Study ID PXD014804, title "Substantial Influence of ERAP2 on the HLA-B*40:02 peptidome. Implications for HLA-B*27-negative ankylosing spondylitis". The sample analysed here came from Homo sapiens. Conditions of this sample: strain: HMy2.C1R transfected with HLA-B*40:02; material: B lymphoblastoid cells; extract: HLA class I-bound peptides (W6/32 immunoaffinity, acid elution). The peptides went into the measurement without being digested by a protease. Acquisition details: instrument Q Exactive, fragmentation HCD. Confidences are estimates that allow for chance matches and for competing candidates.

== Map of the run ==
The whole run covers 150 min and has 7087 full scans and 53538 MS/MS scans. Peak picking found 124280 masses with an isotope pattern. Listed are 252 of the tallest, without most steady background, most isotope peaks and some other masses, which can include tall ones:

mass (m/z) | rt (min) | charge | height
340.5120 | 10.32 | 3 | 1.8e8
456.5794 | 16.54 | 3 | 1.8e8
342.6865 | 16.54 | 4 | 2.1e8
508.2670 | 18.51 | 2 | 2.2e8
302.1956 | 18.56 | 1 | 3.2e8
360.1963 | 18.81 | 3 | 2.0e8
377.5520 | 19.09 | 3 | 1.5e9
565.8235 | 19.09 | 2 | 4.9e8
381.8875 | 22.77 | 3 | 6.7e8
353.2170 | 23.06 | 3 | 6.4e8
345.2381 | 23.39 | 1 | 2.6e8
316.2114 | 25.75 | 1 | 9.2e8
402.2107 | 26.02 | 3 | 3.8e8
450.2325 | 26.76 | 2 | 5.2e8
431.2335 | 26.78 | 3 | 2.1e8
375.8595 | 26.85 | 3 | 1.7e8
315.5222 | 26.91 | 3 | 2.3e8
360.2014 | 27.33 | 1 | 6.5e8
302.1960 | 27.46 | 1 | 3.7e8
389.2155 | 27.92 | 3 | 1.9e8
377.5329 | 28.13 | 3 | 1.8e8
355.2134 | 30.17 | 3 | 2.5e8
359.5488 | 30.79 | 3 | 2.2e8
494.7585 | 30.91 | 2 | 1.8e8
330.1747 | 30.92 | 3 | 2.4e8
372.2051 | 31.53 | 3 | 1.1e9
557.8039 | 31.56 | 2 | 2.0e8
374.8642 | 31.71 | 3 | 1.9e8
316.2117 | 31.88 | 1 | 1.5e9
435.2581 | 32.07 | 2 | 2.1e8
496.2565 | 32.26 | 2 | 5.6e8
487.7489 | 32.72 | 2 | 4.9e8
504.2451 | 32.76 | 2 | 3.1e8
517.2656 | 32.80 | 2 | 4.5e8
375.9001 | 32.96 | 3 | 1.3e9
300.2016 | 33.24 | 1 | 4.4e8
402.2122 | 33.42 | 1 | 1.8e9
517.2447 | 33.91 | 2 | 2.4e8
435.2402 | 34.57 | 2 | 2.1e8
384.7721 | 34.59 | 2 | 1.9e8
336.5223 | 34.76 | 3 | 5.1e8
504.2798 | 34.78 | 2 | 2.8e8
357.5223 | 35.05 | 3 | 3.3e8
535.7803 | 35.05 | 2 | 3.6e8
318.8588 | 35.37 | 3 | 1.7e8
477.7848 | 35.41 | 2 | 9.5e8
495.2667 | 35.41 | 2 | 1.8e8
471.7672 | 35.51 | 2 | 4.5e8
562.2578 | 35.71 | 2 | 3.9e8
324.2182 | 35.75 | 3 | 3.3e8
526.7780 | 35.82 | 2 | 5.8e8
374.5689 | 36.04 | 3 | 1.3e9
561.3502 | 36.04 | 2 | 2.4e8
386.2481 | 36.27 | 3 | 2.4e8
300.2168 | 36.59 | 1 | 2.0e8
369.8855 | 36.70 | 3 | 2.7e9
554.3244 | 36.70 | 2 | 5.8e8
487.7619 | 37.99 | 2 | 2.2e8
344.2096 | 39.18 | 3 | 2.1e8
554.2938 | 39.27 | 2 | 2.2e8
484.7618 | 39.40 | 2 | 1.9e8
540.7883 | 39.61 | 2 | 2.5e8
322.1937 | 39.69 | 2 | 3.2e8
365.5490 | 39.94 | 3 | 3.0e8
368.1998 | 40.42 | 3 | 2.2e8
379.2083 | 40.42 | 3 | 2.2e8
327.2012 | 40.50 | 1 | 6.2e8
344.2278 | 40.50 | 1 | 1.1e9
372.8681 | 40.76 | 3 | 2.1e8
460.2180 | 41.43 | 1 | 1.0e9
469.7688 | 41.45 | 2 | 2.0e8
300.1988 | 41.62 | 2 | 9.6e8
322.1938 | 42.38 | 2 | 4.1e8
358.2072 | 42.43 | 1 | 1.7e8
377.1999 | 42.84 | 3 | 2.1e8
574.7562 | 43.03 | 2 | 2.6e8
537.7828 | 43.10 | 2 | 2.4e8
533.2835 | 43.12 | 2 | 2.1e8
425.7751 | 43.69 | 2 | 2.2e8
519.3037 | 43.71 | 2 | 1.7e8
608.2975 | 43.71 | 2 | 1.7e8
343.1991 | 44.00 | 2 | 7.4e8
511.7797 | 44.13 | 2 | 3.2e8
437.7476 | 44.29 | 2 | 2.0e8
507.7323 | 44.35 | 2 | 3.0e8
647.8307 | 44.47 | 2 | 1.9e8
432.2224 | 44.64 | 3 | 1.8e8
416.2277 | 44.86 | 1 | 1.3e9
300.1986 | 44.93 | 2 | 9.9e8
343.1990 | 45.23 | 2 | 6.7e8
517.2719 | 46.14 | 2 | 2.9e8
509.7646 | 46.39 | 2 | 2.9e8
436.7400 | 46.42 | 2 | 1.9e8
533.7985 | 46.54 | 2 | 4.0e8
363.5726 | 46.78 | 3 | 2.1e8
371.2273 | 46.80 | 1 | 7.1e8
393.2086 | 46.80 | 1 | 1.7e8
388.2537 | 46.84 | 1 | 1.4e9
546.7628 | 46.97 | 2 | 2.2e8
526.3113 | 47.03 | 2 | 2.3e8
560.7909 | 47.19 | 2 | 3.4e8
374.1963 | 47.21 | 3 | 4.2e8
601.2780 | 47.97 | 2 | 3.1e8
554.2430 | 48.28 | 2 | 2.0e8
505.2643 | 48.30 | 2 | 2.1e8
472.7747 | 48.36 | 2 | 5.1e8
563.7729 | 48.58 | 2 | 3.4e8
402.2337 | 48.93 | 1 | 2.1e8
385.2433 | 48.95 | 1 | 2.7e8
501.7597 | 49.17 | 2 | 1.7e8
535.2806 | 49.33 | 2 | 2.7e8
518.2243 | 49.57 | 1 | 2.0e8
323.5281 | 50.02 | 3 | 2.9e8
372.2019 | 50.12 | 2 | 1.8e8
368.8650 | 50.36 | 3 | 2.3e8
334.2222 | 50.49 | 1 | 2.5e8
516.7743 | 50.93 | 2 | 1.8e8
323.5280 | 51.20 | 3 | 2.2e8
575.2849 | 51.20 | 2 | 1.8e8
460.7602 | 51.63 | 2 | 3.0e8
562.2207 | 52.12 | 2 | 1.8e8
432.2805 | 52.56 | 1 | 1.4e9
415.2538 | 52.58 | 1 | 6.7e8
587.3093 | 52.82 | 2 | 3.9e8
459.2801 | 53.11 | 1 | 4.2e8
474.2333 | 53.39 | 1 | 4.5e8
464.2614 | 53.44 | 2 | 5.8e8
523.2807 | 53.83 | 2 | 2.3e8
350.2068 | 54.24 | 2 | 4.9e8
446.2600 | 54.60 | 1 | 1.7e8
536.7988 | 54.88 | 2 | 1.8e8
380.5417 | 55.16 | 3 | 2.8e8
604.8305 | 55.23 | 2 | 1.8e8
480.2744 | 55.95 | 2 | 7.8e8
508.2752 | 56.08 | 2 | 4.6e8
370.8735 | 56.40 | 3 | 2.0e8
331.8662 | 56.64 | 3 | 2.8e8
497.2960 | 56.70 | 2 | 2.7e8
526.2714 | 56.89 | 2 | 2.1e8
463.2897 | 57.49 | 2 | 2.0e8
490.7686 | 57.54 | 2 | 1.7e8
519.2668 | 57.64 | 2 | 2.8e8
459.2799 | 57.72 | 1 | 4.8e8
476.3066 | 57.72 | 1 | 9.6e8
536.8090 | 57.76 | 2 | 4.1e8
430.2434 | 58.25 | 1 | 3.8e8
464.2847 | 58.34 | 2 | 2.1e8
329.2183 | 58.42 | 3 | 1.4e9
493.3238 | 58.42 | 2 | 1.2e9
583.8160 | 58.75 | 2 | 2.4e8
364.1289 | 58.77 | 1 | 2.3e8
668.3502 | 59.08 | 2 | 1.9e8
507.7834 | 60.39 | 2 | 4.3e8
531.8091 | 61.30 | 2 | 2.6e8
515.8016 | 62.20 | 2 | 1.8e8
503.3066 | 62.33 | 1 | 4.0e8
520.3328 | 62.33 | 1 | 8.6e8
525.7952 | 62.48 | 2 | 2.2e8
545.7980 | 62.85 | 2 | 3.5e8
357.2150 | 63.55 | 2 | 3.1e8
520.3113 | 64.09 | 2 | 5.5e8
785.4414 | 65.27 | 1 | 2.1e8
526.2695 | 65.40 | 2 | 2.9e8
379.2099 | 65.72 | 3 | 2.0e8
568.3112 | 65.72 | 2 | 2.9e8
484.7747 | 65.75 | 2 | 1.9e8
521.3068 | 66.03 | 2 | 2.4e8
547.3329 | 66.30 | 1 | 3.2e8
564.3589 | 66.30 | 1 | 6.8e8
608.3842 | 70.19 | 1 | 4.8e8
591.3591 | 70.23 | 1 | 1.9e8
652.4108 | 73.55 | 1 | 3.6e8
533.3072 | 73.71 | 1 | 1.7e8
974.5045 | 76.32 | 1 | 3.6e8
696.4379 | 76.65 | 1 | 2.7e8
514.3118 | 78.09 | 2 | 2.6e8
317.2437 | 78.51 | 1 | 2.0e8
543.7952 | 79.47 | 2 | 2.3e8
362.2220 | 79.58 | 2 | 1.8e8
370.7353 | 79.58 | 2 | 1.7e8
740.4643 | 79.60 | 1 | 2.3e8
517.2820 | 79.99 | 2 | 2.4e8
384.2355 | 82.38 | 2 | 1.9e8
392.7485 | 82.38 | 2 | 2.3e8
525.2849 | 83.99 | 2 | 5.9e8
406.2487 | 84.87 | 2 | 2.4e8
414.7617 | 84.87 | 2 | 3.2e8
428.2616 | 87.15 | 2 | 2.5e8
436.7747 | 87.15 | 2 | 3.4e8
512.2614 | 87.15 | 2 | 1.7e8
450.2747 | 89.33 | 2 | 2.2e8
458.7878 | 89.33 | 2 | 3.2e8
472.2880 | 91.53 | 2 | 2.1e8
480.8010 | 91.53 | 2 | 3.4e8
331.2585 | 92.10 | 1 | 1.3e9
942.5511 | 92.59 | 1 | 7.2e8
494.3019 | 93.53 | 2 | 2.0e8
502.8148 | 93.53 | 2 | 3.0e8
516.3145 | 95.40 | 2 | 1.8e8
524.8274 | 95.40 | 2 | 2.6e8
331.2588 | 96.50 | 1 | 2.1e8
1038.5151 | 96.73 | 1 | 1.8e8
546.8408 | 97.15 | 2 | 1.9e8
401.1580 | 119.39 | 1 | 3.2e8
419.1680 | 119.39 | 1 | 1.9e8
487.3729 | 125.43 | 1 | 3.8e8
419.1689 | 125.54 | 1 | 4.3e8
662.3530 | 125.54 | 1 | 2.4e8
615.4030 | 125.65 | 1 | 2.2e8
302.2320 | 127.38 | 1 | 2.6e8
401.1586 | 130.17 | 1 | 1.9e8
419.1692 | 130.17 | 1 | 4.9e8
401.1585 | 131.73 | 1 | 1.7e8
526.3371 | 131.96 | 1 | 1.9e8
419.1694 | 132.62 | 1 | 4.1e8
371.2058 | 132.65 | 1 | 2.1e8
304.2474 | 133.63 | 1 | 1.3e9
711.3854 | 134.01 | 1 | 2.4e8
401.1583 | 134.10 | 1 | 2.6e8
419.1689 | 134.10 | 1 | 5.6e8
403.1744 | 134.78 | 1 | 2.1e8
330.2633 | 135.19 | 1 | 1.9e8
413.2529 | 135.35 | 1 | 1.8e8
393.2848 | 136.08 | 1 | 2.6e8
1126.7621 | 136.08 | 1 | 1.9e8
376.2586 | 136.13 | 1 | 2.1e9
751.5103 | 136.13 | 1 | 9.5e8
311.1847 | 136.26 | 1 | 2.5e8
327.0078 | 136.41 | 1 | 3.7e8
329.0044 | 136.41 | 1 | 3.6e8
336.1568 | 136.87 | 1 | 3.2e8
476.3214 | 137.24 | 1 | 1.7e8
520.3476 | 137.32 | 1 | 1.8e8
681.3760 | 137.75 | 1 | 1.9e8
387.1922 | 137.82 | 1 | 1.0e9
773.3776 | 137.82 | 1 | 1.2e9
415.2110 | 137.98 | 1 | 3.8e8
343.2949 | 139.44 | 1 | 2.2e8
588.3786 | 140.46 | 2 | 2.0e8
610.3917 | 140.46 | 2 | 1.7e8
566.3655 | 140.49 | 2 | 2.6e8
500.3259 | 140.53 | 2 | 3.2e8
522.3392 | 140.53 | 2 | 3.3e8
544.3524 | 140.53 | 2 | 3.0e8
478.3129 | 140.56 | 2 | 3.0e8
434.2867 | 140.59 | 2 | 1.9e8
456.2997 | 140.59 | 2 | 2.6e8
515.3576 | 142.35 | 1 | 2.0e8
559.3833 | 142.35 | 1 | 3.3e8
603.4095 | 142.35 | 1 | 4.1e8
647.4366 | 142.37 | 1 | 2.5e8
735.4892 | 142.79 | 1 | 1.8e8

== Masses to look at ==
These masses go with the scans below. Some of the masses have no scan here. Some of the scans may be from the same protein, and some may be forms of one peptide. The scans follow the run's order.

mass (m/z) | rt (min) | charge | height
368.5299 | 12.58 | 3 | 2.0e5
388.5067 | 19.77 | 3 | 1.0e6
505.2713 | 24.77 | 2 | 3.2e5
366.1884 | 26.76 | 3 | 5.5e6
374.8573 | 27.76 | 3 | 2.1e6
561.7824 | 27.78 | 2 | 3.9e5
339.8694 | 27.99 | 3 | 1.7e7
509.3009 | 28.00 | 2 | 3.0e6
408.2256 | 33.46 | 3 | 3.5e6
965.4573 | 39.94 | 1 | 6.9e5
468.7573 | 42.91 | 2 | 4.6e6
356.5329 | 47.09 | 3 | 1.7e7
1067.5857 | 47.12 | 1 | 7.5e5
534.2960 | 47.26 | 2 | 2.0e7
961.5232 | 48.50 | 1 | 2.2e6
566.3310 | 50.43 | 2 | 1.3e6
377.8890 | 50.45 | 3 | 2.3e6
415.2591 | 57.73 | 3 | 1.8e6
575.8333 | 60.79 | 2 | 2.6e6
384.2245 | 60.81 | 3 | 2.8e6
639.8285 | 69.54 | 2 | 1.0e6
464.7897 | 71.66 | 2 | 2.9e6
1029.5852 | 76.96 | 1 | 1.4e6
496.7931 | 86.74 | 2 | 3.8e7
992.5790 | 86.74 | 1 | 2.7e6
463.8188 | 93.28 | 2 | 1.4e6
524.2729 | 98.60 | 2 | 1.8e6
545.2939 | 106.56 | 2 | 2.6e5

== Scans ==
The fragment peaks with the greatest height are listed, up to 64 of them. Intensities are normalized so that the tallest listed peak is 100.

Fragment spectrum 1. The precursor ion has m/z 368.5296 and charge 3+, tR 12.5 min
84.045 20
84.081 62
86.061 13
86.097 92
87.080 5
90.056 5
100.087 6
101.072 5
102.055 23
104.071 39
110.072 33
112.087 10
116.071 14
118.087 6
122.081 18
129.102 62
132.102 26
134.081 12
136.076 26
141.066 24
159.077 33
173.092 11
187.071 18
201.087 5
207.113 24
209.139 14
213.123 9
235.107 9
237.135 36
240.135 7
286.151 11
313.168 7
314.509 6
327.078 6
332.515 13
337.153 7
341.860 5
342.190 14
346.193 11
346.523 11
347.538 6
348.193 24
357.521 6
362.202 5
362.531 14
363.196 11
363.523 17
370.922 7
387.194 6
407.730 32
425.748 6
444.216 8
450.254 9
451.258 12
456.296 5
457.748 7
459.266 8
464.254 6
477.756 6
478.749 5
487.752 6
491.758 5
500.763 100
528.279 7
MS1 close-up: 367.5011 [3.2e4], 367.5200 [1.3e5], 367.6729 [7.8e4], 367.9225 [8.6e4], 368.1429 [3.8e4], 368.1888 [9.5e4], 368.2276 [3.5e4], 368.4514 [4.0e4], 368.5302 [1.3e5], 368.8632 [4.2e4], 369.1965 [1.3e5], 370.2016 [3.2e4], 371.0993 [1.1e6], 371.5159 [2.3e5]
Ranking: none found

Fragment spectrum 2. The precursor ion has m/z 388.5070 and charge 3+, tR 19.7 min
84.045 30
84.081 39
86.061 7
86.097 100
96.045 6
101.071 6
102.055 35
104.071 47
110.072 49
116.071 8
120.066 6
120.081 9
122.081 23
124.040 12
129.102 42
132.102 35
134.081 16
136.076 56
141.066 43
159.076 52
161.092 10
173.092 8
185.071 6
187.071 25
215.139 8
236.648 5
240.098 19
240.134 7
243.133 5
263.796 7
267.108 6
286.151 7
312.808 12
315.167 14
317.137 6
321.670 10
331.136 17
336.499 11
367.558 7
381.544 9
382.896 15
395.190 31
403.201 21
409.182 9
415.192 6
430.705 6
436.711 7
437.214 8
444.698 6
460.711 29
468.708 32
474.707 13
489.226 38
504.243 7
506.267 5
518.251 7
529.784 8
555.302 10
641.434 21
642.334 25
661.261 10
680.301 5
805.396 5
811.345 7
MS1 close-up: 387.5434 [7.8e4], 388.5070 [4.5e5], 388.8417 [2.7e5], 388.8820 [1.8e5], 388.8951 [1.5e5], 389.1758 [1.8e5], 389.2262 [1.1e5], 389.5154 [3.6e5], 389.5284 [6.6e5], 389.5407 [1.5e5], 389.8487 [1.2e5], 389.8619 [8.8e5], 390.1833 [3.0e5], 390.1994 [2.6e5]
Ranking:
#1 GEGDYSTRHAA	0.99
Protein: Prolyl 4-hydroxylase subunit alpha-1 (P4HA1, P13674)
Fragment annotation: 84.045 imm E-H2O, 102.055 imm E, 110.072 imm H, 136.076 imm Y, 159.076 a2, 161.092 y2, 187.071 b2, 321.670 y6++, 403.201 y7++, 460.711 y8++, 489.226 y9++, 555.302 y5, 642.334 y6, 805.396 y7

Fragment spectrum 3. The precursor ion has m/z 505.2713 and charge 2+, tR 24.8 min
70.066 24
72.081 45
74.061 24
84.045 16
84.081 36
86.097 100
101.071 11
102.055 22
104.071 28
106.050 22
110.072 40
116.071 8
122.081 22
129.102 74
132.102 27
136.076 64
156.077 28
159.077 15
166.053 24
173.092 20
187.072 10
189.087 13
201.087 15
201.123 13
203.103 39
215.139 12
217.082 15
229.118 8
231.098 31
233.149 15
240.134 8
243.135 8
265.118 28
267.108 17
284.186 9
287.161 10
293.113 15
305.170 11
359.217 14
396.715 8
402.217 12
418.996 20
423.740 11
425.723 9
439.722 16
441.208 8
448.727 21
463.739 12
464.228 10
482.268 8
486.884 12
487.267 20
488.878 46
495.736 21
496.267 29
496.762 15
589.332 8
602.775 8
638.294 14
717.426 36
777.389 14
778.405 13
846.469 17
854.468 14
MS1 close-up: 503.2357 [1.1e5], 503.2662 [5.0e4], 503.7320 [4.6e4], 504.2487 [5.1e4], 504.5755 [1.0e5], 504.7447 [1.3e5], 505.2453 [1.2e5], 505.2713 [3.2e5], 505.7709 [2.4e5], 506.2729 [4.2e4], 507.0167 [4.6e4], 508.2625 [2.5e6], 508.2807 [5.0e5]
Ranking:
#1 YEKRAETL	0.99
Protein: Intraflagellar transport protein 74 homolog (IFT74, Q96LB3)
Fragment annotation: 74.061 imm T, 84.045 imm E-H2O, 84.081 imm K-NH3, 86.097 imm L/I, 102.055 imm E, 132.102 y1, 136.076 imm Y, 215.139 y2-H2O, 233.149 y2, 265.118 a2, 293.113 b2, 359.217 y6++, 423.740 y7++, 439.722 b7++, 496.267 precursor-H2O++, 496.762 precursor-NH3++, 589.332 y5, 717.426 y6, 777.389 b6, 846.469 y7

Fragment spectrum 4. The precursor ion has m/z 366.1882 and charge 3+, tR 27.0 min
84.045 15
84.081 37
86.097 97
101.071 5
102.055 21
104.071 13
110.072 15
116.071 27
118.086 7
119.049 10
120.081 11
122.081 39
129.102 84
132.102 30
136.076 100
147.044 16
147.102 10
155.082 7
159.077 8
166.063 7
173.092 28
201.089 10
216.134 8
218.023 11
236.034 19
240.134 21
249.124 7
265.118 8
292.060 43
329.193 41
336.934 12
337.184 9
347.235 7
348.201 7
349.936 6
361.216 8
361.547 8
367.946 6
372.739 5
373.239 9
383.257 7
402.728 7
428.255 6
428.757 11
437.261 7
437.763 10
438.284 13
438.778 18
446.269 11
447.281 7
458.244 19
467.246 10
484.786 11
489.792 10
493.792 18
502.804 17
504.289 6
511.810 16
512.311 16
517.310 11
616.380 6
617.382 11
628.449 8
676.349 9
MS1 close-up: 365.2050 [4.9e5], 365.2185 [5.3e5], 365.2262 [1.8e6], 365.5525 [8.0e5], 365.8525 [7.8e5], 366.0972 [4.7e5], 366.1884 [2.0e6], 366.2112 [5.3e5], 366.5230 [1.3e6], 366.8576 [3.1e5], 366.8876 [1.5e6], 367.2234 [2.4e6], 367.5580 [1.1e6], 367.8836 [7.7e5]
Ranking:
#1 YEKAEESKL	0.95
Protein: Prolyl 3-hydroxylase OGFOD1 (OGFOD1, Q8N543)
Fragment annotation: 84.045 imm E-H2O, 84.081 imm K-NH3, 86.097 imm L/I, 102.055 imm E, 132.102 y1, 136.076 imm Y, 265.118 a2, 347.235 y3, 402.728 y7++, 458.244 y8-H2O++, 467.246 y8++, 676.349 y6

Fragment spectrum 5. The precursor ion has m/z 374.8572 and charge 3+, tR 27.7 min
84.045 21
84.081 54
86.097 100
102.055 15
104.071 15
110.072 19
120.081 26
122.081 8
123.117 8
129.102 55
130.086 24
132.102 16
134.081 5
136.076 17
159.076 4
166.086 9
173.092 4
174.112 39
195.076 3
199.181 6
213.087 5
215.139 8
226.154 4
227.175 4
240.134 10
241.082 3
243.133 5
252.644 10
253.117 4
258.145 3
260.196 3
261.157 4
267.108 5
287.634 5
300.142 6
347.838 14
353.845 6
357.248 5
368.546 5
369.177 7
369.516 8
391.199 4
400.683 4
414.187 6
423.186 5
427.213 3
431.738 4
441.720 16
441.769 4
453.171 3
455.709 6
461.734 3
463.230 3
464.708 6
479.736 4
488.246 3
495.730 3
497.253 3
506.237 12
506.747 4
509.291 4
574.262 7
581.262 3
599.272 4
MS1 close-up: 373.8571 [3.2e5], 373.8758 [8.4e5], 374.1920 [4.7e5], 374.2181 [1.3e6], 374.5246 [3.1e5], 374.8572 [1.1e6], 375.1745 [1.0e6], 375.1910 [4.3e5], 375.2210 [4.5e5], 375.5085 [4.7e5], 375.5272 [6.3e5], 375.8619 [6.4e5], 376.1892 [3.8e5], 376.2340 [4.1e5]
Ranking:
#1 KEKYPSHSF	0.98
Protein: Inositol monophosphatase 1 (IMPA1, P29218)
Fragment annotation: 84.045 imm E-H2O, 84.081 imm K-NH3, 102.055 imm E, 110.072 imm H, 120.081 imm F, 136.076 imm Y, 166.086 y1, 240.134 b2-H2O, 253.117 y2, 258.145 b2, 287.634 y5++, 369.177 precursor-NH3+++, 427.213 b7-NH3++, 574.262 y5

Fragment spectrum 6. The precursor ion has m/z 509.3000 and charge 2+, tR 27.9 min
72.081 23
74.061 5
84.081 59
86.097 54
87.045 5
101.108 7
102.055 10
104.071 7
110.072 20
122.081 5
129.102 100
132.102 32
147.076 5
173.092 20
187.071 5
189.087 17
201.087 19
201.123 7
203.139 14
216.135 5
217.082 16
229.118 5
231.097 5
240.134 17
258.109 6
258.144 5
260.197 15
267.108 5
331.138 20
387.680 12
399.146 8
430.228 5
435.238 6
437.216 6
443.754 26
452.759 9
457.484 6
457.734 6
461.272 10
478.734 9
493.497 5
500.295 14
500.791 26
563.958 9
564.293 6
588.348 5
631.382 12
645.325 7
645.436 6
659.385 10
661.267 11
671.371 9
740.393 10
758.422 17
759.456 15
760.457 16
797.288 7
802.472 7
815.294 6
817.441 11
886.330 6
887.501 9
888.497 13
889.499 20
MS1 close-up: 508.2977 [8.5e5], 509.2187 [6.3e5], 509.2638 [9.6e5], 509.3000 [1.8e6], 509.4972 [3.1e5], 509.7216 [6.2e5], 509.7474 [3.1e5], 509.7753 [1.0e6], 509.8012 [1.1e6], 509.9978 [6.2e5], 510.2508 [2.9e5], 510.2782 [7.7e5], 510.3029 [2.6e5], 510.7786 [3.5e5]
Ranking:
#1 KEDSGKIKL	0.99
Protein: Zinc finger protein AEBP2 (AEBP2, Q6ZN18)
Fragment annotation: 84.081 imm K-NH3, 86.097 imm L/I, 101.108 a1, 102.055 imm E, 132.102 y1, 240.134 b2-H2O, 258.144 b2, 260.197 y2, 435.238 b8-NH3++, 443.754 b8++, 500.295 precursor-H2O++, 500.791 precursor-NH3++, 645.325 b6, 645.436 y6, 740.393 b7-H2O, 760.457 y7, 889.499 y8

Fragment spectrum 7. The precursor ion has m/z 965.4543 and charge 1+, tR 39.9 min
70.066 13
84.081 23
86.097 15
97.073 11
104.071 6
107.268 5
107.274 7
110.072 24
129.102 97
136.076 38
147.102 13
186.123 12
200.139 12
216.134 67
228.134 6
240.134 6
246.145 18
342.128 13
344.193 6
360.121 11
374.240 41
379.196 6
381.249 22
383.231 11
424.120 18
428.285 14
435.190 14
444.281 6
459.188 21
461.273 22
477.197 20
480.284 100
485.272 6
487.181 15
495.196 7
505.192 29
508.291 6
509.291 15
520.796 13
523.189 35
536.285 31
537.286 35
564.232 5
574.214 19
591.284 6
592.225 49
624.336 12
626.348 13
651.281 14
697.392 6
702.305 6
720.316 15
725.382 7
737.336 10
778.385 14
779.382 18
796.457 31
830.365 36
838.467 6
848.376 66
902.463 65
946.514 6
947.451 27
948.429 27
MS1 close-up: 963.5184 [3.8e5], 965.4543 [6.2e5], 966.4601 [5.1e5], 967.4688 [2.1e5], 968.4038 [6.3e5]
Ranking:
#1 [-17.0265]-QETYSKQV	0.99
Protein: Ubiquitin-conjugating enzyme E2 C (UBE2C, O00762)
Fragment annotation: 84.081 imm K-NH3, 136.076 imm Y, 228.134 y2-H2O, 246.145 y2, 342.128 b3, 344.193 int. SKQ, 374.240 y3, 379.196 int. YSK, 461.273 y4, 477.197 a4, 487.181 b4-H2O, 505.192 b4, 564.232 a5, 574.214 b5-H2O, 592.225 b5, 624.336 y5, 702.305 b6-H2O, 720.316 b6, 725.382 y6, 830.365 b7-H2O, 848.376 b7, 947.451 precursor-H2O, 948.429 precursor-NH3

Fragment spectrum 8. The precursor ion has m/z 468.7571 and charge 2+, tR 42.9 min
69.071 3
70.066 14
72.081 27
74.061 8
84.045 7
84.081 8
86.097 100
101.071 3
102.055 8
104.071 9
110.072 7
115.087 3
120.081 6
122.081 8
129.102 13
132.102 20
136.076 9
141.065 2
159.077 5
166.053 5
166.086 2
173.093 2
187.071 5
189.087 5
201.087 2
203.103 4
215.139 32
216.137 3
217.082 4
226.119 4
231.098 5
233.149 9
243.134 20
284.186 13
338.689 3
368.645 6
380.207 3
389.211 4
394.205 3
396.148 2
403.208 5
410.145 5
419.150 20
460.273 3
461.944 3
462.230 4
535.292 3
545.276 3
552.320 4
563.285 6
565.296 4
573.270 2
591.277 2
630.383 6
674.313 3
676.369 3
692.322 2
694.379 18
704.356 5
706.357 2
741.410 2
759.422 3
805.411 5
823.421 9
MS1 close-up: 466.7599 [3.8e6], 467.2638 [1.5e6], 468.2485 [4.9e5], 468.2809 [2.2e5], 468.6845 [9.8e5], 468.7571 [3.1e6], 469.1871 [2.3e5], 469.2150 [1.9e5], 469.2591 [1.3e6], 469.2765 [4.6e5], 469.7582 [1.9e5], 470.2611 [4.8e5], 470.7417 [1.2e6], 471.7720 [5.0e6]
Ranking:
#1 IESKM[+15.9949]VTL	0.99
Protein: Conserved oligomeric Golgi complex subunit 4 (COG4, Q9H9E3)
Fragment annotation: 72.081 imm V, 74.061 imm T, 84.045 imm E-H2O, 84.081 imm K-NH3, 86.097 imm L/I, 102.055 imm E, 132.102 y1, 189.087 int. ES-CO, 215.139 a2, 217.082 int. ES, 233.149 y2, 243.134 b2, 338.689 y6-H2O++, 394.205 b7-H2O++, 403.208 b7++, 630.383 y6-CH4SO, 676.369 y6-H2O, 694.379 y6, 741.410 b7-CH4SO, 759.422 y7-CH4SO, 805.411 b7, 823.421 y7

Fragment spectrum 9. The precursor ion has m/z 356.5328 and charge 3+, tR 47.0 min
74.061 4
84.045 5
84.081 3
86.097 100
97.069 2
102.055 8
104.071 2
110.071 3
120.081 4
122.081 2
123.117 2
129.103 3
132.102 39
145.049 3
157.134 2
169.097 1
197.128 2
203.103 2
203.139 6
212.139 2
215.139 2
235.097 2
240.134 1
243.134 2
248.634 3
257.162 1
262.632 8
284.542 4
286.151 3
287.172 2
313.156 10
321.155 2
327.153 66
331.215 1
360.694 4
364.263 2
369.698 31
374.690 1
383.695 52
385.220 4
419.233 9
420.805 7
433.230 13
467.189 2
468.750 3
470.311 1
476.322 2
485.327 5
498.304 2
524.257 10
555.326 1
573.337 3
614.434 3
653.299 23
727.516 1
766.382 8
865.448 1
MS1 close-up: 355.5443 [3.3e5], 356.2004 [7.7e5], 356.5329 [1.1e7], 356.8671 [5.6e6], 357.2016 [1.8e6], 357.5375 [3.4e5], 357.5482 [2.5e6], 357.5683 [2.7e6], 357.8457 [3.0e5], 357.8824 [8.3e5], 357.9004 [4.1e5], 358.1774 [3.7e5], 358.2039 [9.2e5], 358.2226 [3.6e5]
Ranking:
#1 RETHEIVAL	0.99
Protein: Cyclin-dependent kinase 5 (CDK5, Q00535)
Fragment annotation: 74.061 imm T, 84.045 imm E-H2O, 86.097 imm L/I, 102.055 imm E, 110.071 imm H, 132.102 y1, 203.139 y2, 215.139 int. EI-CO, 243.134 int. EI, 262.632 b4++, 286.151 b2, 327.153 b5++, 374.690 b6-H2O++, 383.695 b6++, 433.230 b7++, 468.750 b8++, 524.257 b4, 653.299 b5, 766.382 b6, 865.448 b7

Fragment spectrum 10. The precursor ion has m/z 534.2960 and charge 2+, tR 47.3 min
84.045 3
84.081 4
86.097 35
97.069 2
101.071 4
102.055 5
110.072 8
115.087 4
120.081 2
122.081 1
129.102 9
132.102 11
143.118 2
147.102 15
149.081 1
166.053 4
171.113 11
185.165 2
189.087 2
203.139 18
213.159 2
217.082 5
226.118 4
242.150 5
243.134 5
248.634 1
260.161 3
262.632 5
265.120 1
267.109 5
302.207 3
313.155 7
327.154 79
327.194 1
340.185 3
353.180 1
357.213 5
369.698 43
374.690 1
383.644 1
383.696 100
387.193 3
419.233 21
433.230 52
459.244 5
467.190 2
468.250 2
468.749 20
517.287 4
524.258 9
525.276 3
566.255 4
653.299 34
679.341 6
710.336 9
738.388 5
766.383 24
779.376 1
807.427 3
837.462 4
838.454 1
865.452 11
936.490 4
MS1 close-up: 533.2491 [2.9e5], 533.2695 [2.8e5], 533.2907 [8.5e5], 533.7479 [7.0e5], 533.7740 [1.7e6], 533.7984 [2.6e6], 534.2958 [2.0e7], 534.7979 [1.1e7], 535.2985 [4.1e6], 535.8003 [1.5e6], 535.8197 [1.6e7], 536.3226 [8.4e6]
The same neutral mass as scan 9, at another charge and at about the same time. Recurring here: scan 9's b5++, b6, b6++, b7, b7++, b8++, y1 and y2.
Ranking:
#1 RETHEIVAL	0.99
Protein: Cyclin-dependent kinase 5 (CDK5, Q00535)
Fragment annotation: 84.045 imm E-H2O, 86.097 imm L/I, 102.055 imm E, 110.072 imm H, 132.102 y1, 143.118 int. VA-CO, 171.113 int. VA, 185.165 int. IV-CO, 203.139 y2, 213.159 int. IV, 243.134 int. EI, 262.632 b4++, 267.109 int. HE, 302.207 y3, 327.154 b5++, 374.690 b6-H2O++, 383.696 b6++, 433.230 b7++, 468.749 b8++, 524.258 b4, 653.299 b5, 738.388 a6, 766.383 b6, 837.462 a7, 865.452 b7, 936.490 b8

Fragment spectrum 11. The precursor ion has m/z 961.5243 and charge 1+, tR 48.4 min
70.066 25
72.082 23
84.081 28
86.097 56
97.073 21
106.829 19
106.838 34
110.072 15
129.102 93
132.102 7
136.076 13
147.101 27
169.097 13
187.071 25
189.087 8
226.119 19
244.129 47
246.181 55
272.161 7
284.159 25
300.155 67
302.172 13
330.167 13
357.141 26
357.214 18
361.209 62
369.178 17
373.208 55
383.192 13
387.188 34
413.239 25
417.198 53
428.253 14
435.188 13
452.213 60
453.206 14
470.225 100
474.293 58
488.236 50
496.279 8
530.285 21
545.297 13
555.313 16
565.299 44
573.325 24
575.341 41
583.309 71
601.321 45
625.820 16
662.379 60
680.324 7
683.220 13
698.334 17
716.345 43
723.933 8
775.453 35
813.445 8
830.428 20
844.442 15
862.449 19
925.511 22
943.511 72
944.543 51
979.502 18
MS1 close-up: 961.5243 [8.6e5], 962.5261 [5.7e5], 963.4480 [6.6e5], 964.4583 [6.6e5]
Ranking:
#1 GEISTIDKV	0.99
Protein: Prolyl 4-hydroxylase subunit alpha-1 (P4HA1, P13674)
Fragment annotation: 72.082 imm V, 84.081 imm K-NH3, 86.097 imm L/I, 187.071 b2, 189.087 int. ST, 244.129 int. DK, 246.181 y2, 272.161 a3, 284.159 int. IST-H2O, 300.155 b3, 302.172 int. IST, 330.167 int. EIS, 357.214 int. IDK, 361.209 y3, 369.178 b4-H2O, 387.188 b4, 417.198 int. STID, 470.225 b5-H2O, 474.293 y4, 488.236 b5, 573.325 a6, 575.341 y5, 583.309 b6-H2O, 601.321 b6, 662.379 y6, 698.334 b7-H2O, 716.345 b7, 775.453 y7, 844.442 b8, 943.511 precursor-H2O

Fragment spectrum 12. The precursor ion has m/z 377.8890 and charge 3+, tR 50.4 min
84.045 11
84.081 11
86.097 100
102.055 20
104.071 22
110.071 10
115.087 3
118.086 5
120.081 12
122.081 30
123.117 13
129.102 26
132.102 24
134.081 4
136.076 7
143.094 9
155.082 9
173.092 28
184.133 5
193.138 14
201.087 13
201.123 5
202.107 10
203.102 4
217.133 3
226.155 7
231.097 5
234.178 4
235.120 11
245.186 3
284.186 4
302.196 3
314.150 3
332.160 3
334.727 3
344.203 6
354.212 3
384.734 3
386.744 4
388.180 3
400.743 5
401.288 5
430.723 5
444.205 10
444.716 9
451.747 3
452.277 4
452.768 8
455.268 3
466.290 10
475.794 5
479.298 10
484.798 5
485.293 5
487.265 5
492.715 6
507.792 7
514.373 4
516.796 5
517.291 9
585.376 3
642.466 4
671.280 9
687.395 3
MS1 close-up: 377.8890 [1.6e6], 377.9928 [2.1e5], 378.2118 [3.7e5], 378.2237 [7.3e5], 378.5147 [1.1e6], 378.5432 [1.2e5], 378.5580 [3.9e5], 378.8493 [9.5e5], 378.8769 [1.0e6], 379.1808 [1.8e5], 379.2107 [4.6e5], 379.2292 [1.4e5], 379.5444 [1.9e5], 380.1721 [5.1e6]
Ranking:
#1 AEPKQVPHIL	0.90
Protein: BLOC-2 complex member HPS3 (HPS3, Q969F9)
Fragment annotation: 84.045 imm E-H2O, 84.081 imm K-NH3, 86.097 imm L/I, 102.055 imm E, 110.071 imm H, 132.102 y1, 173.092 a2, 201.087 b2, 245.186 y2, 354.212 y9+++, 466.290 y8++, 479.298 y4, 687.395 int. PKQVPH

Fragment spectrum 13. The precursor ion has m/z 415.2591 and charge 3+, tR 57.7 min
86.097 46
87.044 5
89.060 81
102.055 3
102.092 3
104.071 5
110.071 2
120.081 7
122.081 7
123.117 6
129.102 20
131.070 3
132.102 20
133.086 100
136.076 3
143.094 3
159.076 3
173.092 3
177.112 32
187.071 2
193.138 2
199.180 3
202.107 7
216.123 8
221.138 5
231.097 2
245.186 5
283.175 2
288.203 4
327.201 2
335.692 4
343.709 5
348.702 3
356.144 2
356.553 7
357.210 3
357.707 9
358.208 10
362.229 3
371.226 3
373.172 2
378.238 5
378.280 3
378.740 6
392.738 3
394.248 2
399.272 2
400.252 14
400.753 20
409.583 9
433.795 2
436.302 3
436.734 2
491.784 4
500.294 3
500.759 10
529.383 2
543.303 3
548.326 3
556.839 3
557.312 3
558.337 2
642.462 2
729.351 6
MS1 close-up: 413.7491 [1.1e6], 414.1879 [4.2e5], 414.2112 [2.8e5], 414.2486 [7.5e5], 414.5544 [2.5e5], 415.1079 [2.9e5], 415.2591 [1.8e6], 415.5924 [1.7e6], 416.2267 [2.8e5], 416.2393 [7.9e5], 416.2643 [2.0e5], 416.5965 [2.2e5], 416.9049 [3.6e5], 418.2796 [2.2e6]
Ranking:
#1 KEDSGKIKLLL	0.90
Protein: Zinc finger protein AEBP2 (AEBP2, Q6ZN18)
Fragment annotation: 86.097 imm L/I, 102.055 imm E, 132.102 y1, 245.186 y2, 356.144 b3-NH3, 373.172 b3, 409.583 precursor-NH3+++, 436.302 y8++, 491.784 b9-NH3++, 500.294 b9++, 548.326 b10-NH3++, 556.839 b10++, 558.337 y10++

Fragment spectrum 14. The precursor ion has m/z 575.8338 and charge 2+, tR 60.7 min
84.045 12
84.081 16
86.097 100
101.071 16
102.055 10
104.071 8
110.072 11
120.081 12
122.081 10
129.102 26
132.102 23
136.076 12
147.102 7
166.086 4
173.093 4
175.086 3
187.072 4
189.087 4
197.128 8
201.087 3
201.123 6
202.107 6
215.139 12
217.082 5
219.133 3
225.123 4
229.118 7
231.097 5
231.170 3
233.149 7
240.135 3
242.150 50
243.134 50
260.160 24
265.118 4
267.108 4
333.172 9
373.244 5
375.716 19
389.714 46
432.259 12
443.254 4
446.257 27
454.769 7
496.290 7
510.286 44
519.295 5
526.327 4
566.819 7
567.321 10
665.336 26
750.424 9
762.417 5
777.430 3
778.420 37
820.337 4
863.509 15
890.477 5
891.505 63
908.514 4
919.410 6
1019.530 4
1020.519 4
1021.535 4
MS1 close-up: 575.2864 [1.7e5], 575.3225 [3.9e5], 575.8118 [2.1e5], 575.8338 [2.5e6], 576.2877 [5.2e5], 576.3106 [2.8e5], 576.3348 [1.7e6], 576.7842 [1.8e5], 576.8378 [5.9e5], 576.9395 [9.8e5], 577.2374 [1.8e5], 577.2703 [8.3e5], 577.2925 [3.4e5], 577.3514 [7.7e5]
Ranking:
#1 IEREHLIQL	0.99
Protein: TBC1 domain family member 10A (TBC1D10A, Q9BXI6)
Fragment annotation: 84.045 imm E-H2O, 86.097 imm L/I, 101.071 imm Q, 102.055 imm E, 110.072 imm H, 132.102 y1, 215.139 a2, 225.123 b2-H2O, 242.150 y2-H2O, 243.134 b2, 260.160 y2, 267.108 int. EH, 333.172 b5++, 373.244 y3, 389.714 b6++, 446.257 b7++, 454.769 y7++, 510.286 b8++, 519.295 y8++, 567.321 precursor-NH3++, 665.336 b5, 750.424 a6, 778.420 b6, 863.509 a7, 891.505 b7

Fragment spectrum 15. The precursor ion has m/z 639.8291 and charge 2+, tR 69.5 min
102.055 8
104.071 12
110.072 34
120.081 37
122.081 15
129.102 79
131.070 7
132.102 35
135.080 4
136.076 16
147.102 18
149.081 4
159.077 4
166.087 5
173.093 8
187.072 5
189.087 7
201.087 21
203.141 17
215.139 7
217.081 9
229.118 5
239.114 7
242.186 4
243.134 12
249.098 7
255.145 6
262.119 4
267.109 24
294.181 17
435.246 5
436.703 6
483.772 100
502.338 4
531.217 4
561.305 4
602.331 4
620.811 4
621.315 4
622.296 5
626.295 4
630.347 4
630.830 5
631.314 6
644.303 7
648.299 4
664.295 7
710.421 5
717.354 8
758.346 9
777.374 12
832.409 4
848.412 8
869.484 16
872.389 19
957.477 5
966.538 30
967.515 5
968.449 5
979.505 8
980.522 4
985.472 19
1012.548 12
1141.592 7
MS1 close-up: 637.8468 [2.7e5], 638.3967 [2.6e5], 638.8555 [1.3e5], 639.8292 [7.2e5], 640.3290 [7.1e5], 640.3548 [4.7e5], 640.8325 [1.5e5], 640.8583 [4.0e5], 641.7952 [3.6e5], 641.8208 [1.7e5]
Ranking:
#1 HEYTINNLKF	0.99
Protein: Hydroxyacylglutathione hydrolase, mitochondrial (HAGH, Q16775)
Fragment annotation: 102.055 imm E, 110.072 imm H, 120.081 imm F, 136.076 imm Y, 166.087 y1, 239.114 a2, 249.098 b2-H2O, 267.109 b2, 294.181 y2, 436.703 b7++, 531.217 b4, 626.295 b5-H2O, 631.314 precursor-NH3++, 644.303 b5, 758.346 b6, 872.389 b7, 957.477 a8, 968.449 b8-NH3, 985.472 b8, 1012.548 y8, 1141.592 y9

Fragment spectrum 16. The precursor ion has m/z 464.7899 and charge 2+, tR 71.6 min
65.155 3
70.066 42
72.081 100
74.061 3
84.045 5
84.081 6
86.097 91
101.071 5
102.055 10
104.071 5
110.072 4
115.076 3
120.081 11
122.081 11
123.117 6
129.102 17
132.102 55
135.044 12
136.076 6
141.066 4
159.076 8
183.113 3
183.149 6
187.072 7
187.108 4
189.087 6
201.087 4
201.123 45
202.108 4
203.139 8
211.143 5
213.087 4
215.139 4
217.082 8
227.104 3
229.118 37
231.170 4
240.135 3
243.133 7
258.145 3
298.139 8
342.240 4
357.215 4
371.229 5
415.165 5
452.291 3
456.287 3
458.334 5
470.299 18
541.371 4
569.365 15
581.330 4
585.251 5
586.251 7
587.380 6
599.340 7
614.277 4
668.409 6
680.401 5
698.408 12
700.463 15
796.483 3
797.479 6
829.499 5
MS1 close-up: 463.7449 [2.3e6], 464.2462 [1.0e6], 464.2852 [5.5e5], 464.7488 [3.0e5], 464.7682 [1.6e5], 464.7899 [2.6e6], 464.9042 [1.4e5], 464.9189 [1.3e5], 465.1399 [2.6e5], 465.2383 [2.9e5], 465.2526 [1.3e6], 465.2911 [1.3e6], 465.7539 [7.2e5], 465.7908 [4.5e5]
Ranking:
#1 VELEKVVL	0.75
#2 DLIEKVVI	0.15
#3 VEIEKVVL	0.10
Protein: Conserved oligomeric Golgi complex subunit 4 (COG4, Q9H9E3) (or a close relative)
Fragment annotation (best match): 72.081 imm V, 84.045 imm E-H2O, 84.081 imm K-NH3, 86.097 imm L/I, 102.055 imm E, 132.102 y1, 201.123 a2, 215.139 int. EL-CO, 229.118 b2, 231.170 y2, 240.135 int. EK-H2O, 243.133 int. EL, 258.145 int. EK, 357.215 int. EKV, 371.229 int. LEK, 458.334 y4, 470.299 int. LEKV, 569.365 y5-H2O, 581.330 b5-H2O, 587.380 y5, 599.340 b5, 680.401 b6-H2O, 698.408 b6, 700.463 y6, 797.479 b7, 829.499 y7

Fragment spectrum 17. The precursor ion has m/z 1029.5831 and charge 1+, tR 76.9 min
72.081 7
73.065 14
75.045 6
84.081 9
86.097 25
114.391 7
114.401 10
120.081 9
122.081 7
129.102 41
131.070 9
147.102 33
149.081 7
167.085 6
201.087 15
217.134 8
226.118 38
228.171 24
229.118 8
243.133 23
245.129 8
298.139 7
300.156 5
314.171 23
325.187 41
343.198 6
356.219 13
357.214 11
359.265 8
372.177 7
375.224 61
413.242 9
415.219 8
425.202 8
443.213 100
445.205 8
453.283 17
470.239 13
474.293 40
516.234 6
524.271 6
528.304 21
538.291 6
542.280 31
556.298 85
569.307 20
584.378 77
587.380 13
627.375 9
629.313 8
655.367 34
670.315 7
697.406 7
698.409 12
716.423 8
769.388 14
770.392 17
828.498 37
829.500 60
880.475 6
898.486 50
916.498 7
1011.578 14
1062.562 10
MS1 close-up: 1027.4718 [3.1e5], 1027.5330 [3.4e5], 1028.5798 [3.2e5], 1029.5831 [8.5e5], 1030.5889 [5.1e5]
Ranking:
#1 AEIEIVKDL	0.99
Protein: Prolyl 4-hydroxylase subunit alpha-1 (P4HA1, P13674)
Fragment annotation: 72.081 imm V, 84.081 imm K-NH3, 86.097 imm L/I, 201.087 b2, 228.171 int. VK, 229.118 y2-H2O, 243.133 int. EI, 314.171 b3, 343.198 int. VKD, 356.219 int. IEI, 357.214 y3-H2O, 372.177 int. EIE, 375.224 y3, 415.219 a4, 425.202 b4-H2O, 443.213 b4, 474.293 y4, 528.304 a5, 538.291 b5-H2O, 556.298 b5, 587.380 y5, 627.375 a6, 655.367 b6, 698.409 y6-H2O, 716.423 y6, 829.500 y7, 880.475 b8-H2O, 898.486 b8, 1011.578 precursor-H2O

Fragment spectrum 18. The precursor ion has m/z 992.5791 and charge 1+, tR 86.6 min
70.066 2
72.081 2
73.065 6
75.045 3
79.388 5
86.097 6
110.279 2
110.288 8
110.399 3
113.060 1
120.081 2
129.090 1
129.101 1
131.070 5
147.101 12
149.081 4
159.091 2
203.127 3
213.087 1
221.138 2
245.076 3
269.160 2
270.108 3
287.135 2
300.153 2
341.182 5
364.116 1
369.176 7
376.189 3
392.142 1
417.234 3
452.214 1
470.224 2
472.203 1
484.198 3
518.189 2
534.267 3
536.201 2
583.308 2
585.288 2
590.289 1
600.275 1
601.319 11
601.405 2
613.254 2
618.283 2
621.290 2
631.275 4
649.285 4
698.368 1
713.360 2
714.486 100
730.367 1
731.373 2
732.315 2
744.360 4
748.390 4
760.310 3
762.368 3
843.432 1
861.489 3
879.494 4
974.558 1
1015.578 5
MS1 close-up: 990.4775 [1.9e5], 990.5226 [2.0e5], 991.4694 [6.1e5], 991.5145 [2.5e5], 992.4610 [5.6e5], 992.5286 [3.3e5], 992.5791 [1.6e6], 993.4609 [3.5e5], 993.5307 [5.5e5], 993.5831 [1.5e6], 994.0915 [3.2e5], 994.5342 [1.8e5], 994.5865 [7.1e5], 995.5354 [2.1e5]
Ranking:
#1 YDVRTILL	0.95
Protein: Ubiquitin-conjugating enzyme E2 C (UBE2C, O00762)
Fragment annotation: 72.081 imm V, 86.097 imm L/I, 534.267 b4, 618.283 b5-NH3, 714.486 y6, 731.373 b6-NH3, 748.390 b6, 861.489 b7, 974.558 precursor-H2O

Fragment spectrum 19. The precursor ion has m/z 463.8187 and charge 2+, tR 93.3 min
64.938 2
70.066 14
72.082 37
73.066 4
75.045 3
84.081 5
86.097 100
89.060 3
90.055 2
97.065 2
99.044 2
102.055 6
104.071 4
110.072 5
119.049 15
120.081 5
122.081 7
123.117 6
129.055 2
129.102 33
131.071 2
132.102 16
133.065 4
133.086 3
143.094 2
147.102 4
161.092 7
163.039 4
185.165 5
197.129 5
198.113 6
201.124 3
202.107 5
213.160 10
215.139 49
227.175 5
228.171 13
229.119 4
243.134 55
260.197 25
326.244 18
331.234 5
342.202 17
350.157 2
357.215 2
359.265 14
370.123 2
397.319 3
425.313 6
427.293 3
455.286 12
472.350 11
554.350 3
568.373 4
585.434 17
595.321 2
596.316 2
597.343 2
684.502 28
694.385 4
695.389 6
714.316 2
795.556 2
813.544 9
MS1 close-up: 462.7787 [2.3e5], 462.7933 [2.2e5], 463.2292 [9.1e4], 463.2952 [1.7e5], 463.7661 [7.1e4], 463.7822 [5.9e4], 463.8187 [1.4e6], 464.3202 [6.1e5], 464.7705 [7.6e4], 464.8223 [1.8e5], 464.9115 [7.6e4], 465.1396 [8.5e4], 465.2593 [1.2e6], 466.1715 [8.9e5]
Ranking:
#1 LEVLIVKL	0.99
Protein: BLOC-2 complex member HPS3 (HPS3, Q969F9)
Fragment annotation: 72.082 imm V, 84.081 imm K-NH3, 86.097 imm L/I, 102.055 imm E, 132.102 y1, 185.165 int. VL-CO, 201.124 int. EV-CO, 213.160 int. VL, 215.139 a2, 227.175 int. LI, 228.171 int. VK, 229.119 int. EV, 243.134 b2, 260.197 y2, 326.244 int. VLI, 342.202 b3, 359.265 y3, 425.313 int. VLIV, 427.293 a4, 455.286 b4, 472.350 y4, 568.373 b5, 585.434 y5, 684.502 y6, 813.544 y7

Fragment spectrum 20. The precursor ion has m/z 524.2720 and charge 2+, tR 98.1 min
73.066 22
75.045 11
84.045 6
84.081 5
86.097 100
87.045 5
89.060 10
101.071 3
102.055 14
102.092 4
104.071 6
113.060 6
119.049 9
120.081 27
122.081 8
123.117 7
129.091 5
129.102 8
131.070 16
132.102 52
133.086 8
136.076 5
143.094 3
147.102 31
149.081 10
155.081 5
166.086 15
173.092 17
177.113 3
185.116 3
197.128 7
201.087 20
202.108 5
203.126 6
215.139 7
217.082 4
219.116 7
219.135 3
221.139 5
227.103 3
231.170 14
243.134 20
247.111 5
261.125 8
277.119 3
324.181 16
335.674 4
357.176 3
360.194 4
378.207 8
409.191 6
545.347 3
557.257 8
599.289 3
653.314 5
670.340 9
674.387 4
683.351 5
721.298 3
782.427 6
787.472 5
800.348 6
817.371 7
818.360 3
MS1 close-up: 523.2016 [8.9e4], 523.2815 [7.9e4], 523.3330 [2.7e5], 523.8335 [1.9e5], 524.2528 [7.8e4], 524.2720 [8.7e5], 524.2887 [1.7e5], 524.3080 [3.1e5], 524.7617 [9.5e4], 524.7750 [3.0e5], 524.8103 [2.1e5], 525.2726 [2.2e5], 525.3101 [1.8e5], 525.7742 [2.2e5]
Ranking:
#1 AEENLLM[+15.9949]VL	0.99
Protein: Conserved oligomeric Golgi complex subunit 4 (COG4, Q9H9E3)
Fragment annotation: 84.045 imm E-H2O, 86.097 imm L/I, 102.055 imm E, 132.102 y1, 173.092 a2, 201.087 b2, 231.170 y2, 357.176 int. ENL, 360.194 y3-H2O, 378.207 y3, 557.257 b5, 653.314 b6-NH3, 670.340 b6, 800.348 b7-NH3, 817.371 b7

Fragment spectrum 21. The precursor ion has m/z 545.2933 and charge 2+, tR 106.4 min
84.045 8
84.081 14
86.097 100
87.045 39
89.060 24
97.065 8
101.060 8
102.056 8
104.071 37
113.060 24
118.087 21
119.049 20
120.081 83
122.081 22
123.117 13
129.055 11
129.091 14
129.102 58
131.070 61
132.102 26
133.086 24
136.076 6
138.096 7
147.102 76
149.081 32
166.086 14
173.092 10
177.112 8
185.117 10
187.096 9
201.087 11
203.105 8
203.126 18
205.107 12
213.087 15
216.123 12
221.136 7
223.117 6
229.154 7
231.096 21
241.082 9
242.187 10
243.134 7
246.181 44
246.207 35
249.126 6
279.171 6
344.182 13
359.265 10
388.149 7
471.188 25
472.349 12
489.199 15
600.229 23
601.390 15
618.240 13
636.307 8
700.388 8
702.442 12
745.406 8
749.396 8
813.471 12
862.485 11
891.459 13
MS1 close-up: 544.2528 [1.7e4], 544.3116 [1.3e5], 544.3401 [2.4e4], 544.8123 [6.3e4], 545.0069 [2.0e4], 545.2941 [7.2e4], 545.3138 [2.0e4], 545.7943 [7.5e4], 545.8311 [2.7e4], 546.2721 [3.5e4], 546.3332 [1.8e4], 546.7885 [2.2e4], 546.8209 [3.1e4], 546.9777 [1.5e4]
Ranking:
#1 [-17.0265]-QEFTELLKV	0.99
Protein: Wee1-like protein kinase (WEE1, P30291)
Fragment annotation: 84.045 a1, 84.081 imm K-NH3, 86.097 imm L/I, 102.056 imm E, 118.087 y1, 120.081 imm F, 213.087 a2, 229.154 y2-NH3, 241.082 b2, 246.181 y2, 344.182 int. TEL, 359.265 y3, 388.149 b3, 471.188 b4-H2O, 472.349 y4, 489.199 b4, 600.229 b5-H2O, 601.390 y5, 618.240 b5, 702.442 y6

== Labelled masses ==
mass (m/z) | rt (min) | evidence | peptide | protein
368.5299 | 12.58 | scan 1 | no label | -
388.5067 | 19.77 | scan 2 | GEGDYSTRHAA | P4HA1
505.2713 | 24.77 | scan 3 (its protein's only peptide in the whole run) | YEKRAETL | IFT74 (rests on one peptide)
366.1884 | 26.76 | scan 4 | YEKAEESKL | OGFOD1
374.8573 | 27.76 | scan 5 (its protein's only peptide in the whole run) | KEKYPSHSF | IMPA1 (rests on one peptide)
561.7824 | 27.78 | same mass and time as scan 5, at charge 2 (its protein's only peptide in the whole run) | KEKYPSHSF | IMPA1 (rests on one peptide)
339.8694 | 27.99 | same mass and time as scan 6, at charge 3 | KEDSGKIKL | AEBP2
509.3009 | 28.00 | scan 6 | KEDSGKIKL | AEBP2
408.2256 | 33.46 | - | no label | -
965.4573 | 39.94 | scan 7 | [-17.0265]-QETYSKQV | UBE2C
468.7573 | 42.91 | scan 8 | IESKM[+15.9949]VTL | COG4
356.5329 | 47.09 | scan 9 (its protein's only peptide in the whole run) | RETHEIVAL | CDK5 (rests on one peptide)
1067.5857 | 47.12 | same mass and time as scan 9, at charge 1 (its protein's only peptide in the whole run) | RETHEIVAL | CDK5 (rests on one peptide)
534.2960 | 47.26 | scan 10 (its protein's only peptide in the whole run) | RETHEIVAL | CDK5 (rests on one peptide)
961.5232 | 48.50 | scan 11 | GEISTIDKV | P4HA1
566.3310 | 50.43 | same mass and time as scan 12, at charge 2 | AEPKQVPHIL | HPS3
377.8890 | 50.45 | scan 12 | AEPKQVPHIL | HPS3
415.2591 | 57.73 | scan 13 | KEDSGKIKLLL | AEBP2
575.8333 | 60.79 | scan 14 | IEREHLIQL | TBC1D10A
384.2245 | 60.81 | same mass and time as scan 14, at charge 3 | IEREHLIQL | TBC1D10A
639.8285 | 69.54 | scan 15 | HEYTINNLKF | HAGH
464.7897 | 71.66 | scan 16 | VELEKVVL (I or L uncertain) | COG4 (or a close relative)
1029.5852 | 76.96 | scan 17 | AEIEIVKDL | P4HA1
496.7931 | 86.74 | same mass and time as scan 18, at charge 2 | YDVRTILL | UBE2C
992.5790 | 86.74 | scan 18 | YDVRTILL | UBE2C
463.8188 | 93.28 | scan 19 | LEVLIVKL | HPS3
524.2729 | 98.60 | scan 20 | AEENLLM[+15.9949]VL | COG4
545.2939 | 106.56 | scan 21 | [-17.0265]-QEFTELLKV | WEE1

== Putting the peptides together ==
- Scans 2, 11 and 17: 3 peptides of Prolyl 4-hydroxylase subunit alpha-1 (P4HA1, P13674). These scans cover residues 197-205, 347-355 and 492-502 of its 534 residues.
- Scans 6 and 13: 2 peptides of Zinc finger protein AEBP2 (AEBP2, Q6ZN18). These scans cover residues 439-449 of its 517 residues.
- Scans 7 and 18: 2 peptides of Ubiquitin-conjugating enzyme E2 C (UBE2C, O00762). These scans cover residues 126-133 and 167-174 of its 179 residues.
- Scans 8, 16 and 20: 3 peptides of Conserved oligomeric Golgi complex subunit 4 (COG4, Q9H9E3). These scans cover residues 70-77, 247-255 and 685-692 of its 785 residues. 1 of the peptides could also come from a close relative.
- Scans 12 and 19: 2 peptides of BLOC-2 complex member HPS3 (HPS3, Q969F9). These scans cover residues 204-211 and 637-646 of its 1004 residues.